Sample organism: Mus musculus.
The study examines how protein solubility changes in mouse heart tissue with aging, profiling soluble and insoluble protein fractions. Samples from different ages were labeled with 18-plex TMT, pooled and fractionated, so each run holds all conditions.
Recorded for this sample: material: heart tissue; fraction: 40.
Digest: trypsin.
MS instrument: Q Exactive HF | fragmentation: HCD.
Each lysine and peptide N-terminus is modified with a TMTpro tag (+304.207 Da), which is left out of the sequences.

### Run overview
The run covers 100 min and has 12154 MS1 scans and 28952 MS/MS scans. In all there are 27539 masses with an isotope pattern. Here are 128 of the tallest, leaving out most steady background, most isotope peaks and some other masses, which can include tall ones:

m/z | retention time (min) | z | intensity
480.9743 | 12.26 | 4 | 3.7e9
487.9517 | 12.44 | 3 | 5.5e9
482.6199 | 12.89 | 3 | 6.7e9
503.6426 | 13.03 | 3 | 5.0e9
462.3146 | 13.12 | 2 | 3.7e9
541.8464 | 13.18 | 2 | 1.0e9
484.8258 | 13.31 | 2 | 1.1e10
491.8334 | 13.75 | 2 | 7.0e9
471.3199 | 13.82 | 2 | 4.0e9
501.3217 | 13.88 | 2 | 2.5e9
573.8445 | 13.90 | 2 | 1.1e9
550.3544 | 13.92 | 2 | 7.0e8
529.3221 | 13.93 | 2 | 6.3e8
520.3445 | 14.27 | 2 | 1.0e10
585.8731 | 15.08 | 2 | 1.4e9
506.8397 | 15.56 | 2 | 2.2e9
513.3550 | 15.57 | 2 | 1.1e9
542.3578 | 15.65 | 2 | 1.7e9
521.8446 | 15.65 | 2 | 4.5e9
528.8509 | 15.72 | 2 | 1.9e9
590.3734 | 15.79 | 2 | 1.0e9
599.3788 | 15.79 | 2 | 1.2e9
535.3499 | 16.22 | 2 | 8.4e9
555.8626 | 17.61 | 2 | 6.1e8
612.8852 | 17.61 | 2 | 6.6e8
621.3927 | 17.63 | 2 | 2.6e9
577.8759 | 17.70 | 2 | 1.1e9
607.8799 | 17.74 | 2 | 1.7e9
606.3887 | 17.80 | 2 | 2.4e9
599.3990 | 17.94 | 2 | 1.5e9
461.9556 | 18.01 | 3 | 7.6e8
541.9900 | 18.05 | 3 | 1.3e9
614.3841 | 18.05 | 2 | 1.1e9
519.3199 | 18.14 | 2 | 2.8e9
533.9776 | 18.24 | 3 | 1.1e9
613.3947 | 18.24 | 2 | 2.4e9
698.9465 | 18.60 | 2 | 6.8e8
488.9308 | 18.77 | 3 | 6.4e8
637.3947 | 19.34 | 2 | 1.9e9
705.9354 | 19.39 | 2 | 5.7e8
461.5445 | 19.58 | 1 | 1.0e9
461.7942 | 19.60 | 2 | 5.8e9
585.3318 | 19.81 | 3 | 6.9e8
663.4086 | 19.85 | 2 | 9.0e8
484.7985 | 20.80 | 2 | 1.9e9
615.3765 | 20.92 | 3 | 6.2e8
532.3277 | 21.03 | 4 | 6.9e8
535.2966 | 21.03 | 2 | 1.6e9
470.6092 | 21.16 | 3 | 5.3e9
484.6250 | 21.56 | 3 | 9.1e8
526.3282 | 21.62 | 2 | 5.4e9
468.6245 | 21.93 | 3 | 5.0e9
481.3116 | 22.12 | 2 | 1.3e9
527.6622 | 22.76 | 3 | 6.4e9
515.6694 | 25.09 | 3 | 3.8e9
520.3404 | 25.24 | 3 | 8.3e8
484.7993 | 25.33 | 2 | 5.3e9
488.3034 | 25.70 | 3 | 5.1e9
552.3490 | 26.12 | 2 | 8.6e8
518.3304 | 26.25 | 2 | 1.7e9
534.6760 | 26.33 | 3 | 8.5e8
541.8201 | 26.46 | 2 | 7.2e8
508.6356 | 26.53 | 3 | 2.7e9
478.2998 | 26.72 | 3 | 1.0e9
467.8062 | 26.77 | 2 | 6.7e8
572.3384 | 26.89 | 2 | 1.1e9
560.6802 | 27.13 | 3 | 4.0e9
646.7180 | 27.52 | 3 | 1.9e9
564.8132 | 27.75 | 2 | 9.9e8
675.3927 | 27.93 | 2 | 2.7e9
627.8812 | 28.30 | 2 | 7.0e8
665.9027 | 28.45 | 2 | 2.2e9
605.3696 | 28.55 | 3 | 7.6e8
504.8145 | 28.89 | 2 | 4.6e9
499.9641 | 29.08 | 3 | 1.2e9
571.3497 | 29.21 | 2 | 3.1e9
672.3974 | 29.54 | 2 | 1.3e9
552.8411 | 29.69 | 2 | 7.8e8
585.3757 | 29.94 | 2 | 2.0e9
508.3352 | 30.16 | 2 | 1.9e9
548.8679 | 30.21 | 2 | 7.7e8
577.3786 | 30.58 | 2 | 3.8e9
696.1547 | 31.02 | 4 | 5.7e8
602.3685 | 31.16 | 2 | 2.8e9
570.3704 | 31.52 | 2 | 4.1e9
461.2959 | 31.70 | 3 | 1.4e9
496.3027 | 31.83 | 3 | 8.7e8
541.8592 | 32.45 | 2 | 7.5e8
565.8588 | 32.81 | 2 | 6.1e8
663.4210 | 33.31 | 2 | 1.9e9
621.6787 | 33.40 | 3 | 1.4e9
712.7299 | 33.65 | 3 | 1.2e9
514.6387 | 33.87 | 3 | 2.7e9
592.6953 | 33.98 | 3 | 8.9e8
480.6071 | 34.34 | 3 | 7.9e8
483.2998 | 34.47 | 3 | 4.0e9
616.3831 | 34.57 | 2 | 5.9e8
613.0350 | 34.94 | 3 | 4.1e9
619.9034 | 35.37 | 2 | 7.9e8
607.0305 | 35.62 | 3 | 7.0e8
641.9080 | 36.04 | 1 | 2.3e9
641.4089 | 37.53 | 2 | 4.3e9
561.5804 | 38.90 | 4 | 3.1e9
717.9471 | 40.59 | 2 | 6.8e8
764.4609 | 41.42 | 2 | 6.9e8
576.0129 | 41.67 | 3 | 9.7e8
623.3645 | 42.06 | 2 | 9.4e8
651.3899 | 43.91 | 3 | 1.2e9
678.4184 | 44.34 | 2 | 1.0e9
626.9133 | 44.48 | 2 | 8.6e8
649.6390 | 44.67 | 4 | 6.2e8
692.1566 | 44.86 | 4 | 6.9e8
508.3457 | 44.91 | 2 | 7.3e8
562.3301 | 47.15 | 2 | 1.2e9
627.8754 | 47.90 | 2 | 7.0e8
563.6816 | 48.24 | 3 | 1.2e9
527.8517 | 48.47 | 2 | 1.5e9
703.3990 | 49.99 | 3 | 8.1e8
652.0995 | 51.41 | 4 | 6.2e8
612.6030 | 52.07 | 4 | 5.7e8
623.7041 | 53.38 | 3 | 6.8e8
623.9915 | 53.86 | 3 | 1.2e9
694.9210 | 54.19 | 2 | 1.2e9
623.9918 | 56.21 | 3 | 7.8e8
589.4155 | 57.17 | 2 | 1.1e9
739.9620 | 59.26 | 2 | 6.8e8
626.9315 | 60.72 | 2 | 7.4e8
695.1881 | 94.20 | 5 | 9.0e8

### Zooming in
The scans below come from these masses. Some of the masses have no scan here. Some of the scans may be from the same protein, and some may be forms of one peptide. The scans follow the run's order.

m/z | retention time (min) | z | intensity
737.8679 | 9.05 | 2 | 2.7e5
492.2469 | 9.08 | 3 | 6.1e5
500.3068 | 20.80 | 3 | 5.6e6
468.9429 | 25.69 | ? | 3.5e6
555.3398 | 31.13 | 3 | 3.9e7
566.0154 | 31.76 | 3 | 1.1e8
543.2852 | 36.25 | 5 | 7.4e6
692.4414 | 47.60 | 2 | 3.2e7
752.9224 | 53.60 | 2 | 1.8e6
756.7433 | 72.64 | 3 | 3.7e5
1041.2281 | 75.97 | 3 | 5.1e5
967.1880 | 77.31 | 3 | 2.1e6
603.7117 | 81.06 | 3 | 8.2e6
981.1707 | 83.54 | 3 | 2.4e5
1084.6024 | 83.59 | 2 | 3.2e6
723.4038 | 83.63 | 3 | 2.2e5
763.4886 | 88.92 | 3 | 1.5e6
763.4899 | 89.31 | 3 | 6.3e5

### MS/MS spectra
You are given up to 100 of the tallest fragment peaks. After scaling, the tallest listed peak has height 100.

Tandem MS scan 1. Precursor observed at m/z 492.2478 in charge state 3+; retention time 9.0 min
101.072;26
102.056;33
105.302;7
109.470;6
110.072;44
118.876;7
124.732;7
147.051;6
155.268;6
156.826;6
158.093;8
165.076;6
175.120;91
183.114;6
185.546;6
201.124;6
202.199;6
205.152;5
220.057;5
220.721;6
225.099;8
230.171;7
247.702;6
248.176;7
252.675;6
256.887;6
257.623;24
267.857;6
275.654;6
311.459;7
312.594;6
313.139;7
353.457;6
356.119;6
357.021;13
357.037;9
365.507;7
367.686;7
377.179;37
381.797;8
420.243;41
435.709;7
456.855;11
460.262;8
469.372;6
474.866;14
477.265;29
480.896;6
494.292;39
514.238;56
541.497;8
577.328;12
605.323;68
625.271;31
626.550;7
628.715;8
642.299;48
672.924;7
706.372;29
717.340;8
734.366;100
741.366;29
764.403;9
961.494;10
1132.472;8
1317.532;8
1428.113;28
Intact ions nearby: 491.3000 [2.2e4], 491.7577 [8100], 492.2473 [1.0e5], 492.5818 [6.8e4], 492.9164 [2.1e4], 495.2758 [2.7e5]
Best hit: DGQEVQHSDR
Certainty: 99%
Interpreted peaks:
ion	m/z
b4	734.37
y1	175.12
b3	605.32
y4	514.24
y5	642.30
imm H	110.07
b1	420.24
y3	377.18
imm E	102.06
y5-NH3	625.27
a4	706.37
y6	741.37
b2	477.27
imm Q	101.07
y4^2	257.62
a3	577.33
b6	961.49
internal-HS	225.10
b4-NH3	717.34
y1-NH3	158.09
y7^2	435.71
y5-NH3^2	313.14

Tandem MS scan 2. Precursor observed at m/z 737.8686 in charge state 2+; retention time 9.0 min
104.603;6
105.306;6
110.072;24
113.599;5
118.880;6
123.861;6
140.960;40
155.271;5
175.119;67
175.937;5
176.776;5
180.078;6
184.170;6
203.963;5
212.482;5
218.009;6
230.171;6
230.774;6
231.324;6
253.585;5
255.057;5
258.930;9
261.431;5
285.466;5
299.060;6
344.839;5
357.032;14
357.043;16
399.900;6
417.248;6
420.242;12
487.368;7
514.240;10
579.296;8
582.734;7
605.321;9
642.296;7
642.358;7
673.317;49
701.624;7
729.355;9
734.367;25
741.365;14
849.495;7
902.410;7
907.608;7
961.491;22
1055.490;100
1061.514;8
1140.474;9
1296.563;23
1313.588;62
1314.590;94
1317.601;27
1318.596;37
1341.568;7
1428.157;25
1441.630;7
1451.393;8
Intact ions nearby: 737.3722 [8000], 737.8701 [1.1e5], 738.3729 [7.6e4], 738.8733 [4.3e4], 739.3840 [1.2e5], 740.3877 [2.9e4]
The same neutral mass as scan 1, in a different charge state and at about the same time. The peaks in common include scan 1's b1, b3, b4, b6, y1, y4, y5 and y6.
Best hit: DGQEVQHSDR
Certainty: 98%
Interpreted peaks:
ion	m/z
y9	1055.49
y1	175.12
b4	734.37
imm H	110.07
b6	961.49
y6	741.37
b1	420.24
y4	514.24
b3	605.32
precursor-NH3^2	729.36
y5	642.30

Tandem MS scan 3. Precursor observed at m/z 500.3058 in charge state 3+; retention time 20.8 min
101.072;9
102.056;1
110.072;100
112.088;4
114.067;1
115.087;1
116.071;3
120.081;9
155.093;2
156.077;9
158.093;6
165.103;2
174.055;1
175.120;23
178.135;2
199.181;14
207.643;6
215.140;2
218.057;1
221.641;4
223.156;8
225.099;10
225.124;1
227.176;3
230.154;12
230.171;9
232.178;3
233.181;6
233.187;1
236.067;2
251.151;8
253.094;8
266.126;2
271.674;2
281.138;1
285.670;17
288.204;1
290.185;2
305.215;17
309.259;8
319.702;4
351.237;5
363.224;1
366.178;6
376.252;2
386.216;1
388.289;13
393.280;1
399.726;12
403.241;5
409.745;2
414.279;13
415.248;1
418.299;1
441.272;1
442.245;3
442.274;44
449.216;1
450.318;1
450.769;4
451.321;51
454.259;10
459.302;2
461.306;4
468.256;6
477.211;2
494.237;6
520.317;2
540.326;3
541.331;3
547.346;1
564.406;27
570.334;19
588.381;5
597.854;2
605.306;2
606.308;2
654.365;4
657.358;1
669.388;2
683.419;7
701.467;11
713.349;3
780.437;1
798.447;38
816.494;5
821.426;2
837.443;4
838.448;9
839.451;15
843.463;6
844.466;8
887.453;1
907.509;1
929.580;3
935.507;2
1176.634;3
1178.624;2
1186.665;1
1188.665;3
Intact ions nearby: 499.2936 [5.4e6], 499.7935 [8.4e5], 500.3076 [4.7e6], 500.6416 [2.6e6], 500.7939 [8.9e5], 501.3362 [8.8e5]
Best hit: HQLDHLK
Certainty: 99%
Interpreted peaks:
ion	m/z
imm H	110.07
y1	451.32
b1	442.27
b4	798.45
y2	564.41
b2	570.33
whole tag	305.22
b2^2	285.67
a1	414.28
b4^2	399.73
y3	701.47
internal-DH-CO	225.10
imm Q	101.07
internal-HL	251.15
internal-HL-CO	223.16
internal-DH	253.09
b3	683.42
b5^2	468.26
internal-LDH	366.18
internal-QLDH	494.24
y3^2	351.24
y4	816.49
b1^2	221.64
y5	929.58
b5	935.51
y6-H2O^2	520.32
a5	907.51
b4-H2O	780.44

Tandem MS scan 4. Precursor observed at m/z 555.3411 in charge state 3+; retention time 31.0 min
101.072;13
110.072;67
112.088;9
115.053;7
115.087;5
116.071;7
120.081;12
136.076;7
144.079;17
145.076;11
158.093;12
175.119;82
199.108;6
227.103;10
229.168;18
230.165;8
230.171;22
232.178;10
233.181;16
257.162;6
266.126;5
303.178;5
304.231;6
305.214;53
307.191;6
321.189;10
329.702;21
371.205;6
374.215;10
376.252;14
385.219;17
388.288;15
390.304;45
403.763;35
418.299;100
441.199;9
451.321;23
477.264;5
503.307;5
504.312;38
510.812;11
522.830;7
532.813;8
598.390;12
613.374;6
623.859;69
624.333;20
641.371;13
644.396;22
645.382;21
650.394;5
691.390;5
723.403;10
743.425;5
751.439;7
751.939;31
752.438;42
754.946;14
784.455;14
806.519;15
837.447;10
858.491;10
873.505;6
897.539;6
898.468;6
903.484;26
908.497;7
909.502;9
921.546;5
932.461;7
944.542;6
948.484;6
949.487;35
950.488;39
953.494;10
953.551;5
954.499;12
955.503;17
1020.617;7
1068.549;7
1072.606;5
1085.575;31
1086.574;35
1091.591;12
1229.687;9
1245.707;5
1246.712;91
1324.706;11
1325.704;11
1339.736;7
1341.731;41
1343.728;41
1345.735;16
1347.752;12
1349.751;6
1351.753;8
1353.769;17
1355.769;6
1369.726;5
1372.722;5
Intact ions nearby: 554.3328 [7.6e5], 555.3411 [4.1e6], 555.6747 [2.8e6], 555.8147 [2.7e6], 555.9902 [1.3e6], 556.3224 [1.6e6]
Best hit: IPEVDKAQR
Certainty: 99%
Interpreted peaks:
ion	m/z
b1	418.30
y8	1246.71
y1	175.12
y8^2	623.86
whole tag	305.21
a1	390.30
y4^2	403.76
b3	644.40
y4	806.52
imm Q	101.07
y1-NH3	158.09
y6^2	510.81
b5	858.49
y3	374.22
imm R-NH3	112.09
y8-NH3	1229.69
internal-PEVD	441.20
y6	1020.62
internal-PEVDK	873.51
internal-PEVDKA	944.54
y5	921.55
y2	303.18

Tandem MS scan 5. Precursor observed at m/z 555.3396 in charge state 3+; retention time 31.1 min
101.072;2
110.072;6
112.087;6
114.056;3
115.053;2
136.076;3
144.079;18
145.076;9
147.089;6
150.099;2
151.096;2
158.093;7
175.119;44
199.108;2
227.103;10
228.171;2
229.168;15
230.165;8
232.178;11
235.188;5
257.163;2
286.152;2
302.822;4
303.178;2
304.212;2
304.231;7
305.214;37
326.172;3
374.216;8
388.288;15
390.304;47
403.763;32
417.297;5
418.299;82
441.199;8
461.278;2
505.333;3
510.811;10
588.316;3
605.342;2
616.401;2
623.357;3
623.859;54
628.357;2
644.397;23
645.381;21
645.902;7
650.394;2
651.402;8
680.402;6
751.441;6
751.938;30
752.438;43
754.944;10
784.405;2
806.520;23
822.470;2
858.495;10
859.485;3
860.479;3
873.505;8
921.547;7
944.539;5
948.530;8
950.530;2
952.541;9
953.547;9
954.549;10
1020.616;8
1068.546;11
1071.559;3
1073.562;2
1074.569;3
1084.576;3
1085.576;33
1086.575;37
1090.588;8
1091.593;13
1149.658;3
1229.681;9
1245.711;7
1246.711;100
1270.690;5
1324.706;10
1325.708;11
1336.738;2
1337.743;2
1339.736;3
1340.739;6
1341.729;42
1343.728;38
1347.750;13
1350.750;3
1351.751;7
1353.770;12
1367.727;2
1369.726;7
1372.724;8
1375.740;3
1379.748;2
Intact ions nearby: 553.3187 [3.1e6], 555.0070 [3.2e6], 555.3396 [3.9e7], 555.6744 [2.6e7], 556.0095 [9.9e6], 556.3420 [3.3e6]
Same precursor as scan 4 and at about the same time. The peaks in common include scan 4's y3, y4, y4^2, y5, y6, y6^2, y8 and y8^2.
Best hit: IPEVDKAQR
Certainty: 99%
Interpreted peaks:
ion	m/z
y8	1246.71
b1	418.30
y8^2	623.86
a1	390.30
y1	175.12
whole tag	305.21
y4^2	403.76
y4	806.52
b3	644.40
internal-PE	227.10
b5	858.50
y6^2	510.81
y8-NH3	1229.68
internal-PEVD	441.20
y3	374.22
y6	1020.62
internal-PEVDK	873.51
b6^2	645.90
y1-NH3	158.09
y5	921.55
imm R-NH3	112.09
internal-PEVDKA	944.54
internal-PEV	326.17
y7	1149.66
y2	303.18
a3	616.40
y5^2	461.28
imm Q	101.07
internal-PE-CO	199.11
y2-NH3	286.15

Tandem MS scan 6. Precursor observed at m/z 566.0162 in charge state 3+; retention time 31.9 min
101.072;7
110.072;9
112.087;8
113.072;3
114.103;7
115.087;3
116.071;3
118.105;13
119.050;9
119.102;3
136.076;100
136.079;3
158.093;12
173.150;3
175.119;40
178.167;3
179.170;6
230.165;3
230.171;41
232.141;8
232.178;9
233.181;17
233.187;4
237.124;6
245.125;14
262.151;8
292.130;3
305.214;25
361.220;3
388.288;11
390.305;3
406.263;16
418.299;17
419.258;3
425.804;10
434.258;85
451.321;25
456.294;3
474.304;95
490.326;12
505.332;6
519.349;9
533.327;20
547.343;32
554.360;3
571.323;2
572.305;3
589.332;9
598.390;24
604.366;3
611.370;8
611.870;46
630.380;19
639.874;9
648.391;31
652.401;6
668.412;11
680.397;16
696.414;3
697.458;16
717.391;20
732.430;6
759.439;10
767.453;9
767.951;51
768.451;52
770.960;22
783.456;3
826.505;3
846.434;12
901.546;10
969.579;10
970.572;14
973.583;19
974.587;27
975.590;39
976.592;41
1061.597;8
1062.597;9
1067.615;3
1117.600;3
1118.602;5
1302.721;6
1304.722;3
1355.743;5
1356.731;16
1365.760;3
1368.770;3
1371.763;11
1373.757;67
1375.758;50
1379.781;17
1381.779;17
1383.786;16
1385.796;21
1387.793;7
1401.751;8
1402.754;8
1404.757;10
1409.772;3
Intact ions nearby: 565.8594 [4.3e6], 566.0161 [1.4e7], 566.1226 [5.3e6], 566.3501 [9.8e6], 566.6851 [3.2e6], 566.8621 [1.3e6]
Best hit: IKEQDLVSR
Certainty: 99%
Interpreted peaks:
ion	m/z
y4	474.30
b5^2	611.87
y1	175.12
whole tag	305.21
y6	717.39
b1	418.30
y2-NH3	245.13
y1-NH3	158.09
b3^2	490.33
y7	846.43
b6^2	668.41
b2^2	425.80
y8^2	639.87
y5	589.33
y2	262.15
imm R-NH3	112.09
imm Q	101.07
a1	390.31
y3	361.22
b4^2	554.36
y4-H2O	456.29
y5-NH3	572.31
y5-H2O	571.32

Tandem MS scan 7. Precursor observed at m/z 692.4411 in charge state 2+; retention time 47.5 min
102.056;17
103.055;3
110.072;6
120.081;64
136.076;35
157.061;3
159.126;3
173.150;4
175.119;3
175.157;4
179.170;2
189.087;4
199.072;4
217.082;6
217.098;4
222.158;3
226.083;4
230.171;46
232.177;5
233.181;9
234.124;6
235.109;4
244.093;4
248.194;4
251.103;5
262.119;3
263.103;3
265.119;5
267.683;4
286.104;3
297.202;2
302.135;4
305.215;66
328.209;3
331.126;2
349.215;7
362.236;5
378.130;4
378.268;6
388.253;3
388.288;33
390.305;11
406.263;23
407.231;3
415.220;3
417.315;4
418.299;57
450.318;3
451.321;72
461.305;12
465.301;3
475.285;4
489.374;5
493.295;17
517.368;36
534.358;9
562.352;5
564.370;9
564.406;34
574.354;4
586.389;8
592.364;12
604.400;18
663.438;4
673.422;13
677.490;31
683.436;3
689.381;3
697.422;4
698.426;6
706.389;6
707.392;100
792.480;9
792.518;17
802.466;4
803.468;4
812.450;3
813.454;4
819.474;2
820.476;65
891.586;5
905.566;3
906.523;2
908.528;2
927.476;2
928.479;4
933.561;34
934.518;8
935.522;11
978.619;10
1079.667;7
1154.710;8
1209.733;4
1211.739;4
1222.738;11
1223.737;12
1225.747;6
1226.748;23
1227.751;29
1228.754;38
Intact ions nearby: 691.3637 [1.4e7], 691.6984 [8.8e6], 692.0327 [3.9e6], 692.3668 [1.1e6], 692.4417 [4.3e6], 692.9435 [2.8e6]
Best hit: TSVDIIK
Certainty: 90%
Alternatives: TSVDILK (5%)
Interpreted peaks (first sequence):
ion	m/z
b4	707.39
y1	451.32
whole tag	305.22
b5	820.48
b6	933.56
y2	564.41
y3	677.49
b1	406.26
y4	792.52
b2	493.30
b3	592.36
y6	978.62
a3	564.37
a5	792.48
a1	378.27
y5	891.59
b5-H2O 13C	803.47
b5-H2O	802.47
b3-H2O	574.35
b2-H2O	475.29
internal-SVD	302.14
a6	905.57
b4-H2O	689.38
a2	465.30
precursor-H2O^2	683.44
internal-SVDI	415.22
y4-NH3^2	388.25

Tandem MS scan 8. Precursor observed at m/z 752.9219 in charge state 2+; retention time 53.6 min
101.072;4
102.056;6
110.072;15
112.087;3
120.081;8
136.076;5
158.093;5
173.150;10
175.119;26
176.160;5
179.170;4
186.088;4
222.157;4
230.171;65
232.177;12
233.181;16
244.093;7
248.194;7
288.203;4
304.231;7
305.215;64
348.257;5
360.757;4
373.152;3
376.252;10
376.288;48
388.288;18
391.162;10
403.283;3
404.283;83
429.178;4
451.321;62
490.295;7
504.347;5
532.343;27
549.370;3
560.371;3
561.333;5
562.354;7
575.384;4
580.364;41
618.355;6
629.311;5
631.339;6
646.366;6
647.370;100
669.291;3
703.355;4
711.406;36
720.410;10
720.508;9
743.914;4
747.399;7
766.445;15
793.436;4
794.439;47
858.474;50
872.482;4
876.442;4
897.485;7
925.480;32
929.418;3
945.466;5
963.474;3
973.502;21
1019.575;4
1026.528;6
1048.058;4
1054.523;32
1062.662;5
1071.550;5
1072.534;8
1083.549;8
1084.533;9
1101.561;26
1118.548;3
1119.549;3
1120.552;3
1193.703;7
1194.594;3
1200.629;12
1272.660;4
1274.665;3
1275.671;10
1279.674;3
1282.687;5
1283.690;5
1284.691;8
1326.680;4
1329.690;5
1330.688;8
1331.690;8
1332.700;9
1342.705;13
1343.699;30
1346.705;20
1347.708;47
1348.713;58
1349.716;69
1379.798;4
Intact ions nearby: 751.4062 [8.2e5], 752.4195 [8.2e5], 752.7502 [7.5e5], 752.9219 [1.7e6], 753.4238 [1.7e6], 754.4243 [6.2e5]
Best hit: VQDFMEK
Certainty: 99%
Interpreted peaks:
ion	m/z
b3	647.37
b1	404.28
whole tag	305.22
y1	451.32
y4	858.47
a1	376.29
b4	794.44
y2	580.36
y3	711.41
b6	1054.52
b5	925.48
b2	532.34
y6	1101.56
y5	973.50
a4	766.45
internal-QDF	391.16
y6-NH3	1084.53
imm F	120.08
y6-H2O	1083.55
a5	897.49
y2-H2O	562.35
internal-QD	244.09
imm E	102.06
a6	1026.53
a2	504.35
precursor-H2O^2	743.91
imm Q	101.07

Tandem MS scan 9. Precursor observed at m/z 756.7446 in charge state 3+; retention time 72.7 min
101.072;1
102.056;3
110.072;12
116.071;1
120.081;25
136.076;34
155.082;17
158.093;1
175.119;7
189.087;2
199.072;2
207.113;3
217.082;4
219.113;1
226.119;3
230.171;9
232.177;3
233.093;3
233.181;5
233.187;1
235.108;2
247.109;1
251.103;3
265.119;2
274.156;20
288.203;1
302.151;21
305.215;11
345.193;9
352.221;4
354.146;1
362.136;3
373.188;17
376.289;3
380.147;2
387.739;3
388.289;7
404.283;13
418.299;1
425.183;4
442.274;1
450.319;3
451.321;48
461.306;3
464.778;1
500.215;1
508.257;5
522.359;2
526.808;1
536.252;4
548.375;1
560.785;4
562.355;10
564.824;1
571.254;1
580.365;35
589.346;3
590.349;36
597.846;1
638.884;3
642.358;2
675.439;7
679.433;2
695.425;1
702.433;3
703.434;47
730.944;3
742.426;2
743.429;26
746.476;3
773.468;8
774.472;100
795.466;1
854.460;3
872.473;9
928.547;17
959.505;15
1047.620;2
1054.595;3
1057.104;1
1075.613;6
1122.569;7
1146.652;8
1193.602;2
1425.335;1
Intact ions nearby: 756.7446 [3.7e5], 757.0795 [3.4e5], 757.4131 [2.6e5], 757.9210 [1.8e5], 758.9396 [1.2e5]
Best hit: VGEIAPGFAYSEYEK
Certainty: 99%
Interpreted peaks:
ion	m/z
b5	774.47
y1	451.32
b4	703.43
b3	590.35
y2	580.37
imm Y	136.08
y3	743.43
imm F	120.08
internal-PGF	302.15
internal-PG	155.08
b7	928.55
internal-APGF	373.19
y5	959.51
b1	404.28
whole tag	305.22
a3	562.36
y4	872.47
b9	1146.65
y6	1122.57
a4	675.44
b8	1075.61
internal-SE	217.08
internal-PGFAY	536.25
a1	376.29
internal-YS-H2O	233.09
b2	461.31
internal-YSE-H2O	362.14
internal-YS	251.10
internal-AY-CO	207.11
y4-H2O	854.46
internal-APG	226.12
imm E	102.06
a5	746.48
a8	1047.62
y7	1193.60
internal-SE-H2O	199.07
internal-YSE	380.15
internal-AY	235.11
internal-SE-CO	189.09
internal-FA	219.11

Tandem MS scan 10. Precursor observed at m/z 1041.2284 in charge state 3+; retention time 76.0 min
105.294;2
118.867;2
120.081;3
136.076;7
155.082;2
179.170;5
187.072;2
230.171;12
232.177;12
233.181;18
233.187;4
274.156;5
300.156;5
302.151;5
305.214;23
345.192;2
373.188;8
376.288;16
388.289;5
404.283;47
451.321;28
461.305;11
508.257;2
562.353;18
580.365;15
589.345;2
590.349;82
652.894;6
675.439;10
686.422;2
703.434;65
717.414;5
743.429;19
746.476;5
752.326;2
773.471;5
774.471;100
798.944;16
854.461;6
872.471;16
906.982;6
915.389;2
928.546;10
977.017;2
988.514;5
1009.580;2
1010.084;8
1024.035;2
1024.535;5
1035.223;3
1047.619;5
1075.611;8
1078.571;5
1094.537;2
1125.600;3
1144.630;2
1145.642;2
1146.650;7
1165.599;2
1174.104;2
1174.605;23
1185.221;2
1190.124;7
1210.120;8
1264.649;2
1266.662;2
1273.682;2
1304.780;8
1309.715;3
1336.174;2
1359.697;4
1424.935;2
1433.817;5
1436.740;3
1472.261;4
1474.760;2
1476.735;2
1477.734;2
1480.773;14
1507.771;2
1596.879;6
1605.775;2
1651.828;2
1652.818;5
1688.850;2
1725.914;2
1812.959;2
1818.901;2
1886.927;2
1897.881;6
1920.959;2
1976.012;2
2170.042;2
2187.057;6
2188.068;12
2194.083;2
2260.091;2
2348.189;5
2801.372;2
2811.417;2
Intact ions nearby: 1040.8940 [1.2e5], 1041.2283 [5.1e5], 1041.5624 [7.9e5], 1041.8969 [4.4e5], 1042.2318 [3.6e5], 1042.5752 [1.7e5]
Relative to scan 9, the neutral mass is about 853.45 Da heavier. The peaks in common include scan 9's b5, b7, b8, b9, y1, y2, y3 and y4. Shifted by that mass: scan 9's y5 to 1812.96 (y9 here), y6 to 1976.01 (y10 here).
Best hit: VGEIAPGFAYSEYEKEYEK
Certainty: 99%
Interpreted peaks:
ion	m/z
b5	774.47
b3	590.35
b4	703.43
b1	404.28
y1	451.32
y14^2	1174.61
whole tag	305.21
y3	743.43
a3	562.35
y4	872.47
y7^2	798.94
a1	376.29
y2	580.37
b2	461.31
a4	675.44
b7	928.55
b8	1075.61
y5	1304.78
y15^2	1210.12
internal-APGF	373.19
b9	1146.65
imm Y	136.08
b16^2	1190.12
y9^2	906.98
y4-H2O	854.46
y5^2	652.89
y7	1596.88
internal-PGF	302.15
a8	1047.62
y10^2	988.51
a5	746.48
y6^2	717.41
y14	2348.19
y6	1433.82
internal-GEI	300.16
y18^2	1359.70
imm F	120.08
precursor-H2O^3	1035.22
b10	1309.72
b15^2	1125.60
internal-PG	155.08
y9	1812.96
b13	1688.85
y8	1725.91
y11^2	1024.04
y16^2	1266.66
y14-H2O^2	1165.60
y10	1976.01
internal-GE	187.07
b12-H2O	1507.77
b18^2	1336.17

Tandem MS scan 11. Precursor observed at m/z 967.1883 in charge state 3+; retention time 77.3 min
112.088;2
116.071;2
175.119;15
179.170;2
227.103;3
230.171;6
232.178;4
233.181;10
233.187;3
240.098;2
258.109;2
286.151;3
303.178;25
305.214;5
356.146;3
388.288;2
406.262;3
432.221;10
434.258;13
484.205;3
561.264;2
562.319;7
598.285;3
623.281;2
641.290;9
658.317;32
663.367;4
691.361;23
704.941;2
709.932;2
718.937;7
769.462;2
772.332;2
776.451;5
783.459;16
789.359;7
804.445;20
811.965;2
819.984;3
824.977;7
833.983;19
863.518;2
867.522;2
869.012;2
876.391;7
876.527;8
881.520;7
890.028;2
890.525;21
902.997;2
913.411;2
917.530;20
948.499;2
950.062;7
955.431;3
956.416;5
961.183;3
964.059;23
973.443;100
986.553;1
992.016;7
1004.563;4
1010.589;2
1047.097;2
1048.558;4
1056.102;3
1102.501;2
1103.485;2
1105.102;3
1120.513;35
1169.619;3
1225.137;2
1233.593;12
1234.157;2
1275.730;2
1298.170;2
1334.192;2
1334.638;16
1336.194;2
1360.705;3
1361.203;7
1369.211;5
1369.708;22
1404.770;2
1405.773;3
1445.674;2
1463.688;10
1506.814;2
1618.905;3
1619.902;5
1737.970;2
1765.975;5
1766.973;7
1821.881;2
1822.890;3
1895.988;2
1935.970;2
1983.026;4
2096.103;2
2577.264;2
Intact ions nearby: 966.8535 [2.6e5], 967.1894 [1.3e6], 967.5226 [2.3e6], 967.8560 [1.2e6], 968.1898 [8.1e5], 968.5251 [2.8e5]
Best hit: EQELLSKETLFPSMPEEQR
Certainty: 99%
Interpreted peaks:
ion	m/z
y8	973.44
y9	1120.51
y5	658.32
y2	303.18
b3	691.36
b11^2	964.06
b10^2	890.53
b4	804.45
b5	917.53
b9^2	833.98
y11	1334.64
b8^2	783.46
y1	175.12
b1	434.26
y10	1233.59
y12	1463.69
y3	432.22
y5-NH3	641.29
b10-H2O^2	881.52
y6	789.36
y14^2	992.02
b2	562.32
b7^2	718.94
y7	876.39
b9-H2O^2	824.98
whole tag	305.21
y8-NH3	956.42
a4	776.45
b6	1004.56
a3	663.37
y15^2	1048.56
y14	1983.03
precursor-H2O^3	961.18
b13^2	1056.10
y16^2	1105.10
internal-PEE	356.15
a1	406.26
y2-NH3	286.15
internal-PEEQ	484.21
y17^2	1169.62
y8-H2O	955.43
internal-PE	227.10
y13^2	948.50
internal-QE	258.11
internal-QE-H2O	240.10
y4	561.26
y9-NH3	1103.49
imm R-NH3	112.09
y18-NH3^2	1225.14
y9-H2O	1102.50
y13	1895.99
b7-H2O^2	709.93
y6-NH3	772.33
y12-H2O	1445.67
y15	2096.10
b13-H2O^2	1047.10
b6-H2O	986.55

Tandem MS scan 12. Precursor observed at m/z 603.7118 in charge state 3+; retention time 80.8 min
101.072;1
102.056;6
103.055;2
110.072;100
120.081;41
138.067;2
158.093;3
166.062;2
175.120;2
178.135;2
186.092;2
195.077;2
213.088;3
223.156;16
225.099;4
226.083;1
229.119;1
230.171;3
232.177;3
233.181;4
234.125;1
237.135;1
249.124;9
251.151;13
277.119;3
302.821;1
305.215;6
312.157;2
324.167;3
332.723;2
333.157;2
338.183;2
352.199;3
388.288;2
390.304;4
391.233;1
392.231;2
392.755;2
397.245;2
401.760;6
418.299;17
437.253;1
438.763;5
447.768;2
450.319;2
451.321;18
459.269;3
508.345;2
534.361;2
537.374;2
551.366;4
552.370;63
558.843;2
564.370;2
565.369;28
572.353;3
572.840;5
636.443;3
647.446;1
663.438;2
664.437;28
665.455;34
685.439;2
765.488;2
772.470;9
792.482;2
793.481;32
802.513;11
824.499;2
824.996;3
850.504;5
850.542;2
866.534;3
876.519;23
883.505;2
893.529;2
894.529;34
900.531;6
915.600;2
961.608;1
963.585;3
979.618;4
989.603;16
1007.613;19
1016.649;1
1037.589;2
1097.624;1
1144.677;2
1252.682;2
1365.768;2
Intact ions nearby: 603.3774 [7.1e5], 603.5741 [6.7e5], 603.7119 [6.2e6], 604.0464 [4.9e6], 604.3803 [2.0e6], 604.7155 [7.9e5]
Best hit: LFVETLHITK
Certainty: 99%
Interpreted peaks:
ion	m/z
imm H	110.07
y2	552.37
imm F	120.08
y3	665.46
b5	894.53
b4	793.48
b2	565.37
b3	664.44
b5-H2O	876.52
b6	1007.61
y1	451.32
b1	418.30
internal-LH-CO	223.16
b6-H2O	989.60
internal-LH	251.15
y4	802.51
imm E	102.06
y4^2	401.76
whole tag	305.22
b7^2	572.84
a1	390.30
a6	979.62
a5	866.53
internal-TLH	352.20
a3	636.44
b7	1144.68
a2	537.37
y2-H2O	534.36
y5	915.60
y4-H2O^2	392.76
a4	765.49
y3-H2O	647.45
y6	1016.65
internal-VE	229.12

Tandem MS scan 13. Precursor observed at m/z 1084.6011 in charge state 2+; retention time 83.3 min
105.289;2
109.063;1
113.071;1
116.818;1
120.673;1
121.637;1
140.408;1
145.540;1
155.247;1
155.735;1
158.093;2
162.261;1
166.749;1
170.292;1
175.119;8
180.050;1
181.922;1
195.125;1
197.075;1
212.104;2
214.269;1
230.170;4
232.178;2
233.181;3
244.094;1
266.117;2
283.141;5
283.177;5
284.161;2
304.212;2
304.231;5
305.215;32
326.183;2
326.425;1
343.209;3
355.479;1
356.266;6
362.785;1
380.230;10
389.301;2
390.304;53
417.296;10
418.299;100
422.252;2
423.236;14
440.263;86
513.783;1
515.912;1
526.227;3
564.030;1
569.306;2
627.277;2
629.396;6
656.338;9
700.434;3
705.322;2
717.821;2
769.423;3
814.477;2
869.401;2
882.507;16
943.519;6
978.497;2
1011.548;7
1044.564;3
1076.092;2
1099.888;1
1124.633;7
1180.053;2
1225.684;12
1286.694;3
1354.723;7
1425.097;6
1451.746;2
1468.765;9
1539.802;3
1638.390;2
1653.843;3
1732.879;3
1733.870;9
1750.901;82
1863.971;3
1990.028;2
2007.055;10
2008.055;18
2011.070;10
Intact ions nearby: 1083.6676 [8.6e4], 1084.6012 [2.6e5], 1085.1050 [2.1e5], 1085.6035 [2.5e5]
Best hit: LPNANETLELLSEPPAR
Certainty: 99%
Interpreted peaks:
ion	m/z
b1	418.30
y4	440.26
y16	1750.90
a1	390.30
whole tag	305.22
y8	882.51
y4-NH3	423.24
y11	1225.68
y6	656.34
y13	1468.77
y16-NH3	1733.87
y1	175.12
y9	1011.55
y10	1124.63
y12	1354.72
b6	943.52
b3	629.40
internal-PNA	283.14
y3	343.21
b7	1044.56
internal-PNANE	526.23
y15	1653.84
y16-H2O	1732.88
b9	1286.69
y14	1539.80
y7	769.42
b4	700.43
internal-PN	212.10
y3-NH3	326.18
precursor-NH3^2	1076.09
y13-NH3	1451.75
y5	569.31
b5	814.48
y4-H2O	422.25
internal-PNANET	627.28
y1-NH3	158.09
internal-NE	244.09

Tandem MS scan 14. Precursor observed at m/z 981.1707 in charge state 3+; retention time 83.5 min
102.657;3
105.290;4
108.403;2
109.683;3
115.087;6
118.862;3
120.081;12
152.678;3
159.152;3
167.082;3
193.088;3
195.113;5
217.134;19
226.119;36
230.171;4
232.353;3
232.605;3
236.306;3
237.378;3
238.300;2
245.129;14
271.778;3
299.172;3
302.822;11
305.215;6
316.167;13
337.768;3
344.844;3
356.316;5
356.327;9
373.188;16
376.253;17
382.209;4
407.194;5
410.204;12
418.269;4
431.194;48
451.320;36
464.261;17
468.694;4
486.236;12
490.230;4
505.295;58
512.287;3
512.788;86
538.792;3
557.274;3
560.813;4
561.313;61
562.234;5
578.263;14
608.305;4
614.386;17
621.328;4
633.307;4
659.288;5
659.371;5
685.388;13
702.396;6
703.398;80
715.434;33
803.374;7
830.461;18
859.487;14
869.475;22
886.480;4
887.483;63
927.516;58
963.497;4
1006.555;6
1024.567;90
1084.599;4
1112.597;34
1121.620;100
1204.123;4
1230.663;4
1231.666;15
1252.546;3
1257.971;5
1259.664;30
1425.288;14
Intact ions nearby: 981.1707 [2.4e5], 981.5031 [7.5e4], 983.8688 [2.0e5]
Best hit: AEPTPSPQFPFADMPPPDTYK
Certainty: 99%
Interpreted peaks:
ion	m/z
y7	1121.62
y6	1024.57
y6^2	512.79
b4	703.40
b6	887.48
y7^2	561.31
y5	927.52
b2	505.30
internal-PFAD	431.19
internal-PQ	226.12
y1	451.32
b8	1112.60
y3	715.43
b9	1259.66
b6-H2O	869.48
internal-FP-CO	217.13
y4	830.46
b1	376.25
y5^2	464.26
y2	614.39
internal-PQF	373.19
a9	1231.67
a6	859.49
internal-FP	245.13
internal-PFA	316.17
b4-H2O	685.39
imm F	120.08
internal-PSPQ	410.20
whole tag	305.22
y6-H2O	1006.56
internal-PPPD	407.19
internal-PFADMP	659.29
internal-PFADM	562.23
internal-PP	195.11
a8	1084.60
internal-PTPSPQ	608.31
internal-PSPQF	557.27

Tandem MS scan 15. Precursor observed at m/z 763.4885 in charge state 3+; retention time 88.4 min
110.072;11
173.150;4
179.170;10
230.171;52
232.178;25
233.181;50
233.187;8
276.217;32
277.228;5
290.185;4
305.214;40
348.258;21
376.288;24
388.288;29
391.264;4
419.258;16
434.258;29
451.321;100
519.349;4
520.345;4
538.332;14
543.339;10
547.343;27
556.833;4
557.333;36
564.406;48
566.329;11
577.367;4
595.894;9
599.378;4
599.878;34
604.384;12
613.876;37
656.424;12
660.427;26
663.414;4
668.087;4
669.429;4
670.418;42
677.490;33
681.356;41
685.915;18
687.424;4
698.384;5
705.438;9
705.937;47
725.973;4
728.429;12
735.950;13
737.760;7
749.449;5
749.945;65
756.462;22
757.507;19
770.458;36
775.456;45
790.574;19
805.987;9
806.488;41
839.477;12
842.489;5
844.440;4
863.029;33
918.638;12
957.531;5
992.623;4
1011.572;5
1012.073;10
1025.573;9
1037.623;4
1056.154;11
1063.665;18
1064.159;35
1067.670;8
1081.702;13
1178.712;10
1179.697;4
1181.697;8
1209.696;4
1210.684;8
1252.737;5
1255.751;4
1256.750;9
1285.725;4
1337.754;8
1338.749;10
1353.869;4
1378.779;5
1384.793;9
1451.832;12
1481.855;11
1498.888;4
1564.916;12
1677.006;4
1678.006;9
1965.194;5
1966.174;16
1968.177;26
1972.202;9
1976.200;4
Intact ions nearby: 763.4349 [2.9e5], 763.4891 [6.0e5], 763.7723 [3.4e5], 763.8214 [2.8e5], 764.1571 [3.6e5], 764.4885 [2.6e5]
Best hit: ELIDKYQLLIK
Certainty: 99%
Interpreted peaks:
ion	m/z
y1	451.32
b7^2	749.95
y2	564.41
b4	775.46
b8^2	806.49
whole tag	305.21
b9^2	863.03
y3	677.49
b1	434.26
b2	547.34
b3	660.43
y4	790.57
y7^2	757.51
b6^2	685.92
y6	1081.70
b5^2	604.38
y5	918.64
b7-NH3	1481.86
b7	1498.89
a2	519.35

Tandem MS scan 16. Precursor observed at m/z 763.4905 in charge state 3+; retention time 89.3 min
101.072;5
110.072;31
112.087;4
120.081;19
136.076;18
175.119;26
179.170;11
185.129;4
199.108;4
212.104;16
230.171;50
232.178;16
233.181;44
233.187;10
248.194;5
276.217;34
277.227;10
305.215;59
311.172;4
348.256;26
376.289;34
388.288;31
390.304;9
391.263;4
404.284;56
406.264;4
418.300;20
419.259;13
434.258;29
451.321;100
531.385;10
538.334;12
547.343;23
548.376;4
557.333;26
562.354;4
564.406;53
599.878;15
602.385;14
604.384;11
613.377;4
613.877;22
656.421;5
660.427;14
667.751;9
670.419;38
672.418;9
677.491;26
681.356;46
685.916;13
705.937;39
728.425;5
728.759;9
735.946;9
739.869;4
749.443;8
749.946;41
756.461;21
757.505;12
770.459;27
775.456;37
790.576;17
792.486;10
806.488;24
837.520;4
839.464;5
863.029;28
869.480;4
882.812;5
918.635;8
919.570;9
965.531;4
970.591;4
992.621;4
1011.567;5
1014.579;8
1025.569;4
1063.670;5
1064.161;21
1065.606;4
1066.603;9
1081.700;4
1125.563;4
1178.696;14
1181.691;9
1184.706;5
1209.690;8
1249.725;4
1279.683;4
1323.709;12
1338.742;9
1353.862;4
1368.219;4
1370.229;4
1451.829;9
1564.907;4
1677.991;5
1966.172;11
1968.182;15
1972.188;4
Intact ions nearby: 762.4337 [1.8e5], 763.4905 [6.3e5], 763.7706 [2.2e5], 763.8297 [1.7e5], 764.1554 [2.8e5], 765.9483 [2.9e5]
Same precursor as scan 15. Recurring here: that scan's b9^2, y1, y2, y3, y4, y5, y6 and y7^2.
Best hit: ELIDKYQLLIK
Certainty: 99%
Interpreted peaks:
ion	m/z
y1	451.32
whole tag	305.22
y2	564.41
b7^2	749.95
b4	775.46
b1	434.26
b9^2	863.03
y3	677.49
b8^2	806.49
b2	547.34
imm Y	136.08
y4	790.58
b3	660.43
b6^2	685.92
y7^2	757.51
b5^2	604.38
b10^2	919.57
y5	918.64
internal-DKYQ	839.46
imm Q	101.07
internal-KYQL	837.52
y6	1081.70
a1	406.26

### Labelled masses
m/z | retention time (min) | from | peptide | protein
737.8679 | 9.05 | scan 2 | DGQEVQHSDR | Ttn
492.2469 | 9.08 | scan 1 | DGQEVQHSDR | Ttn
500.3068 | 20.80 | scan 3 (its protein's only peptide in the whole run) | HQLDHLK | Frmd5 (rests on one peptide)
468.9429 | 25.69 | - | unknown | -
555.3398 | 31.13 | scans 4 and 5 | IPEVDKAQR | Ttn
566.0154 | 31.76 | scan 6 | IKEQDLVSR | Ttn
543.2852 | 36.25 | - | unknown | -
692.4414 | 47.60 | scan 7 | TSVDIIK | Acsf3 (or a close relative)
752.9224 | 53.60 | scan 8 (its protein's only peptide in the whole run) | VQDFMEK | Plbd1 (rests on one peptide)
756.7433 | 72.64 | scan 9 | VGEIAPGFAYSEYEK | Ttn
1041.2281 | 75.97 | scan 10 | VGEIAPGFAYSEYEKEYEK | Ttn
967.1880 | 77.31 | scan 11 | EQELLSKETLFPSMPEEQR | Ttn
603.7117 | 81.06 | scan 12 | LFVETLHITK | Ttn
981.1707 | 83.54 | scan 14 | AEPTPSPQFPFADMPPPDTYK | Ttn
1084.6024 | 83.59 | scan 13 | LPNANETLELLSEPPAR | Ttn
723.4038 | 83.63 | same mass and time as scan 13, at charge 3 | LPNANETLELLSEPPAR | Ttn
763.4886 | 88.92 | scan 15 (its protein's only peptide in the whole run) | ELIDKYQLLIK | Dsc2 (rests on one peptide)
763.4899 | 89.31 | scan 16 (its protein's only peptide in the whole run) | ELIDKYQLLIK | Dsc2 (rests on one peptide)

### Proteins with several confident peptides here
- Scans 1, 2, 4, 5, 6, 9, 10, 11, 12, 13 and 14: 9 peptides of Titin (Ttn, A2ASS6). These scans cover residues 621-629, 874-894, 1204-1222, 2397-2406, 2883-2892, 3480-3496, 3916-3924 and 4038-4056 of its 35213 residues.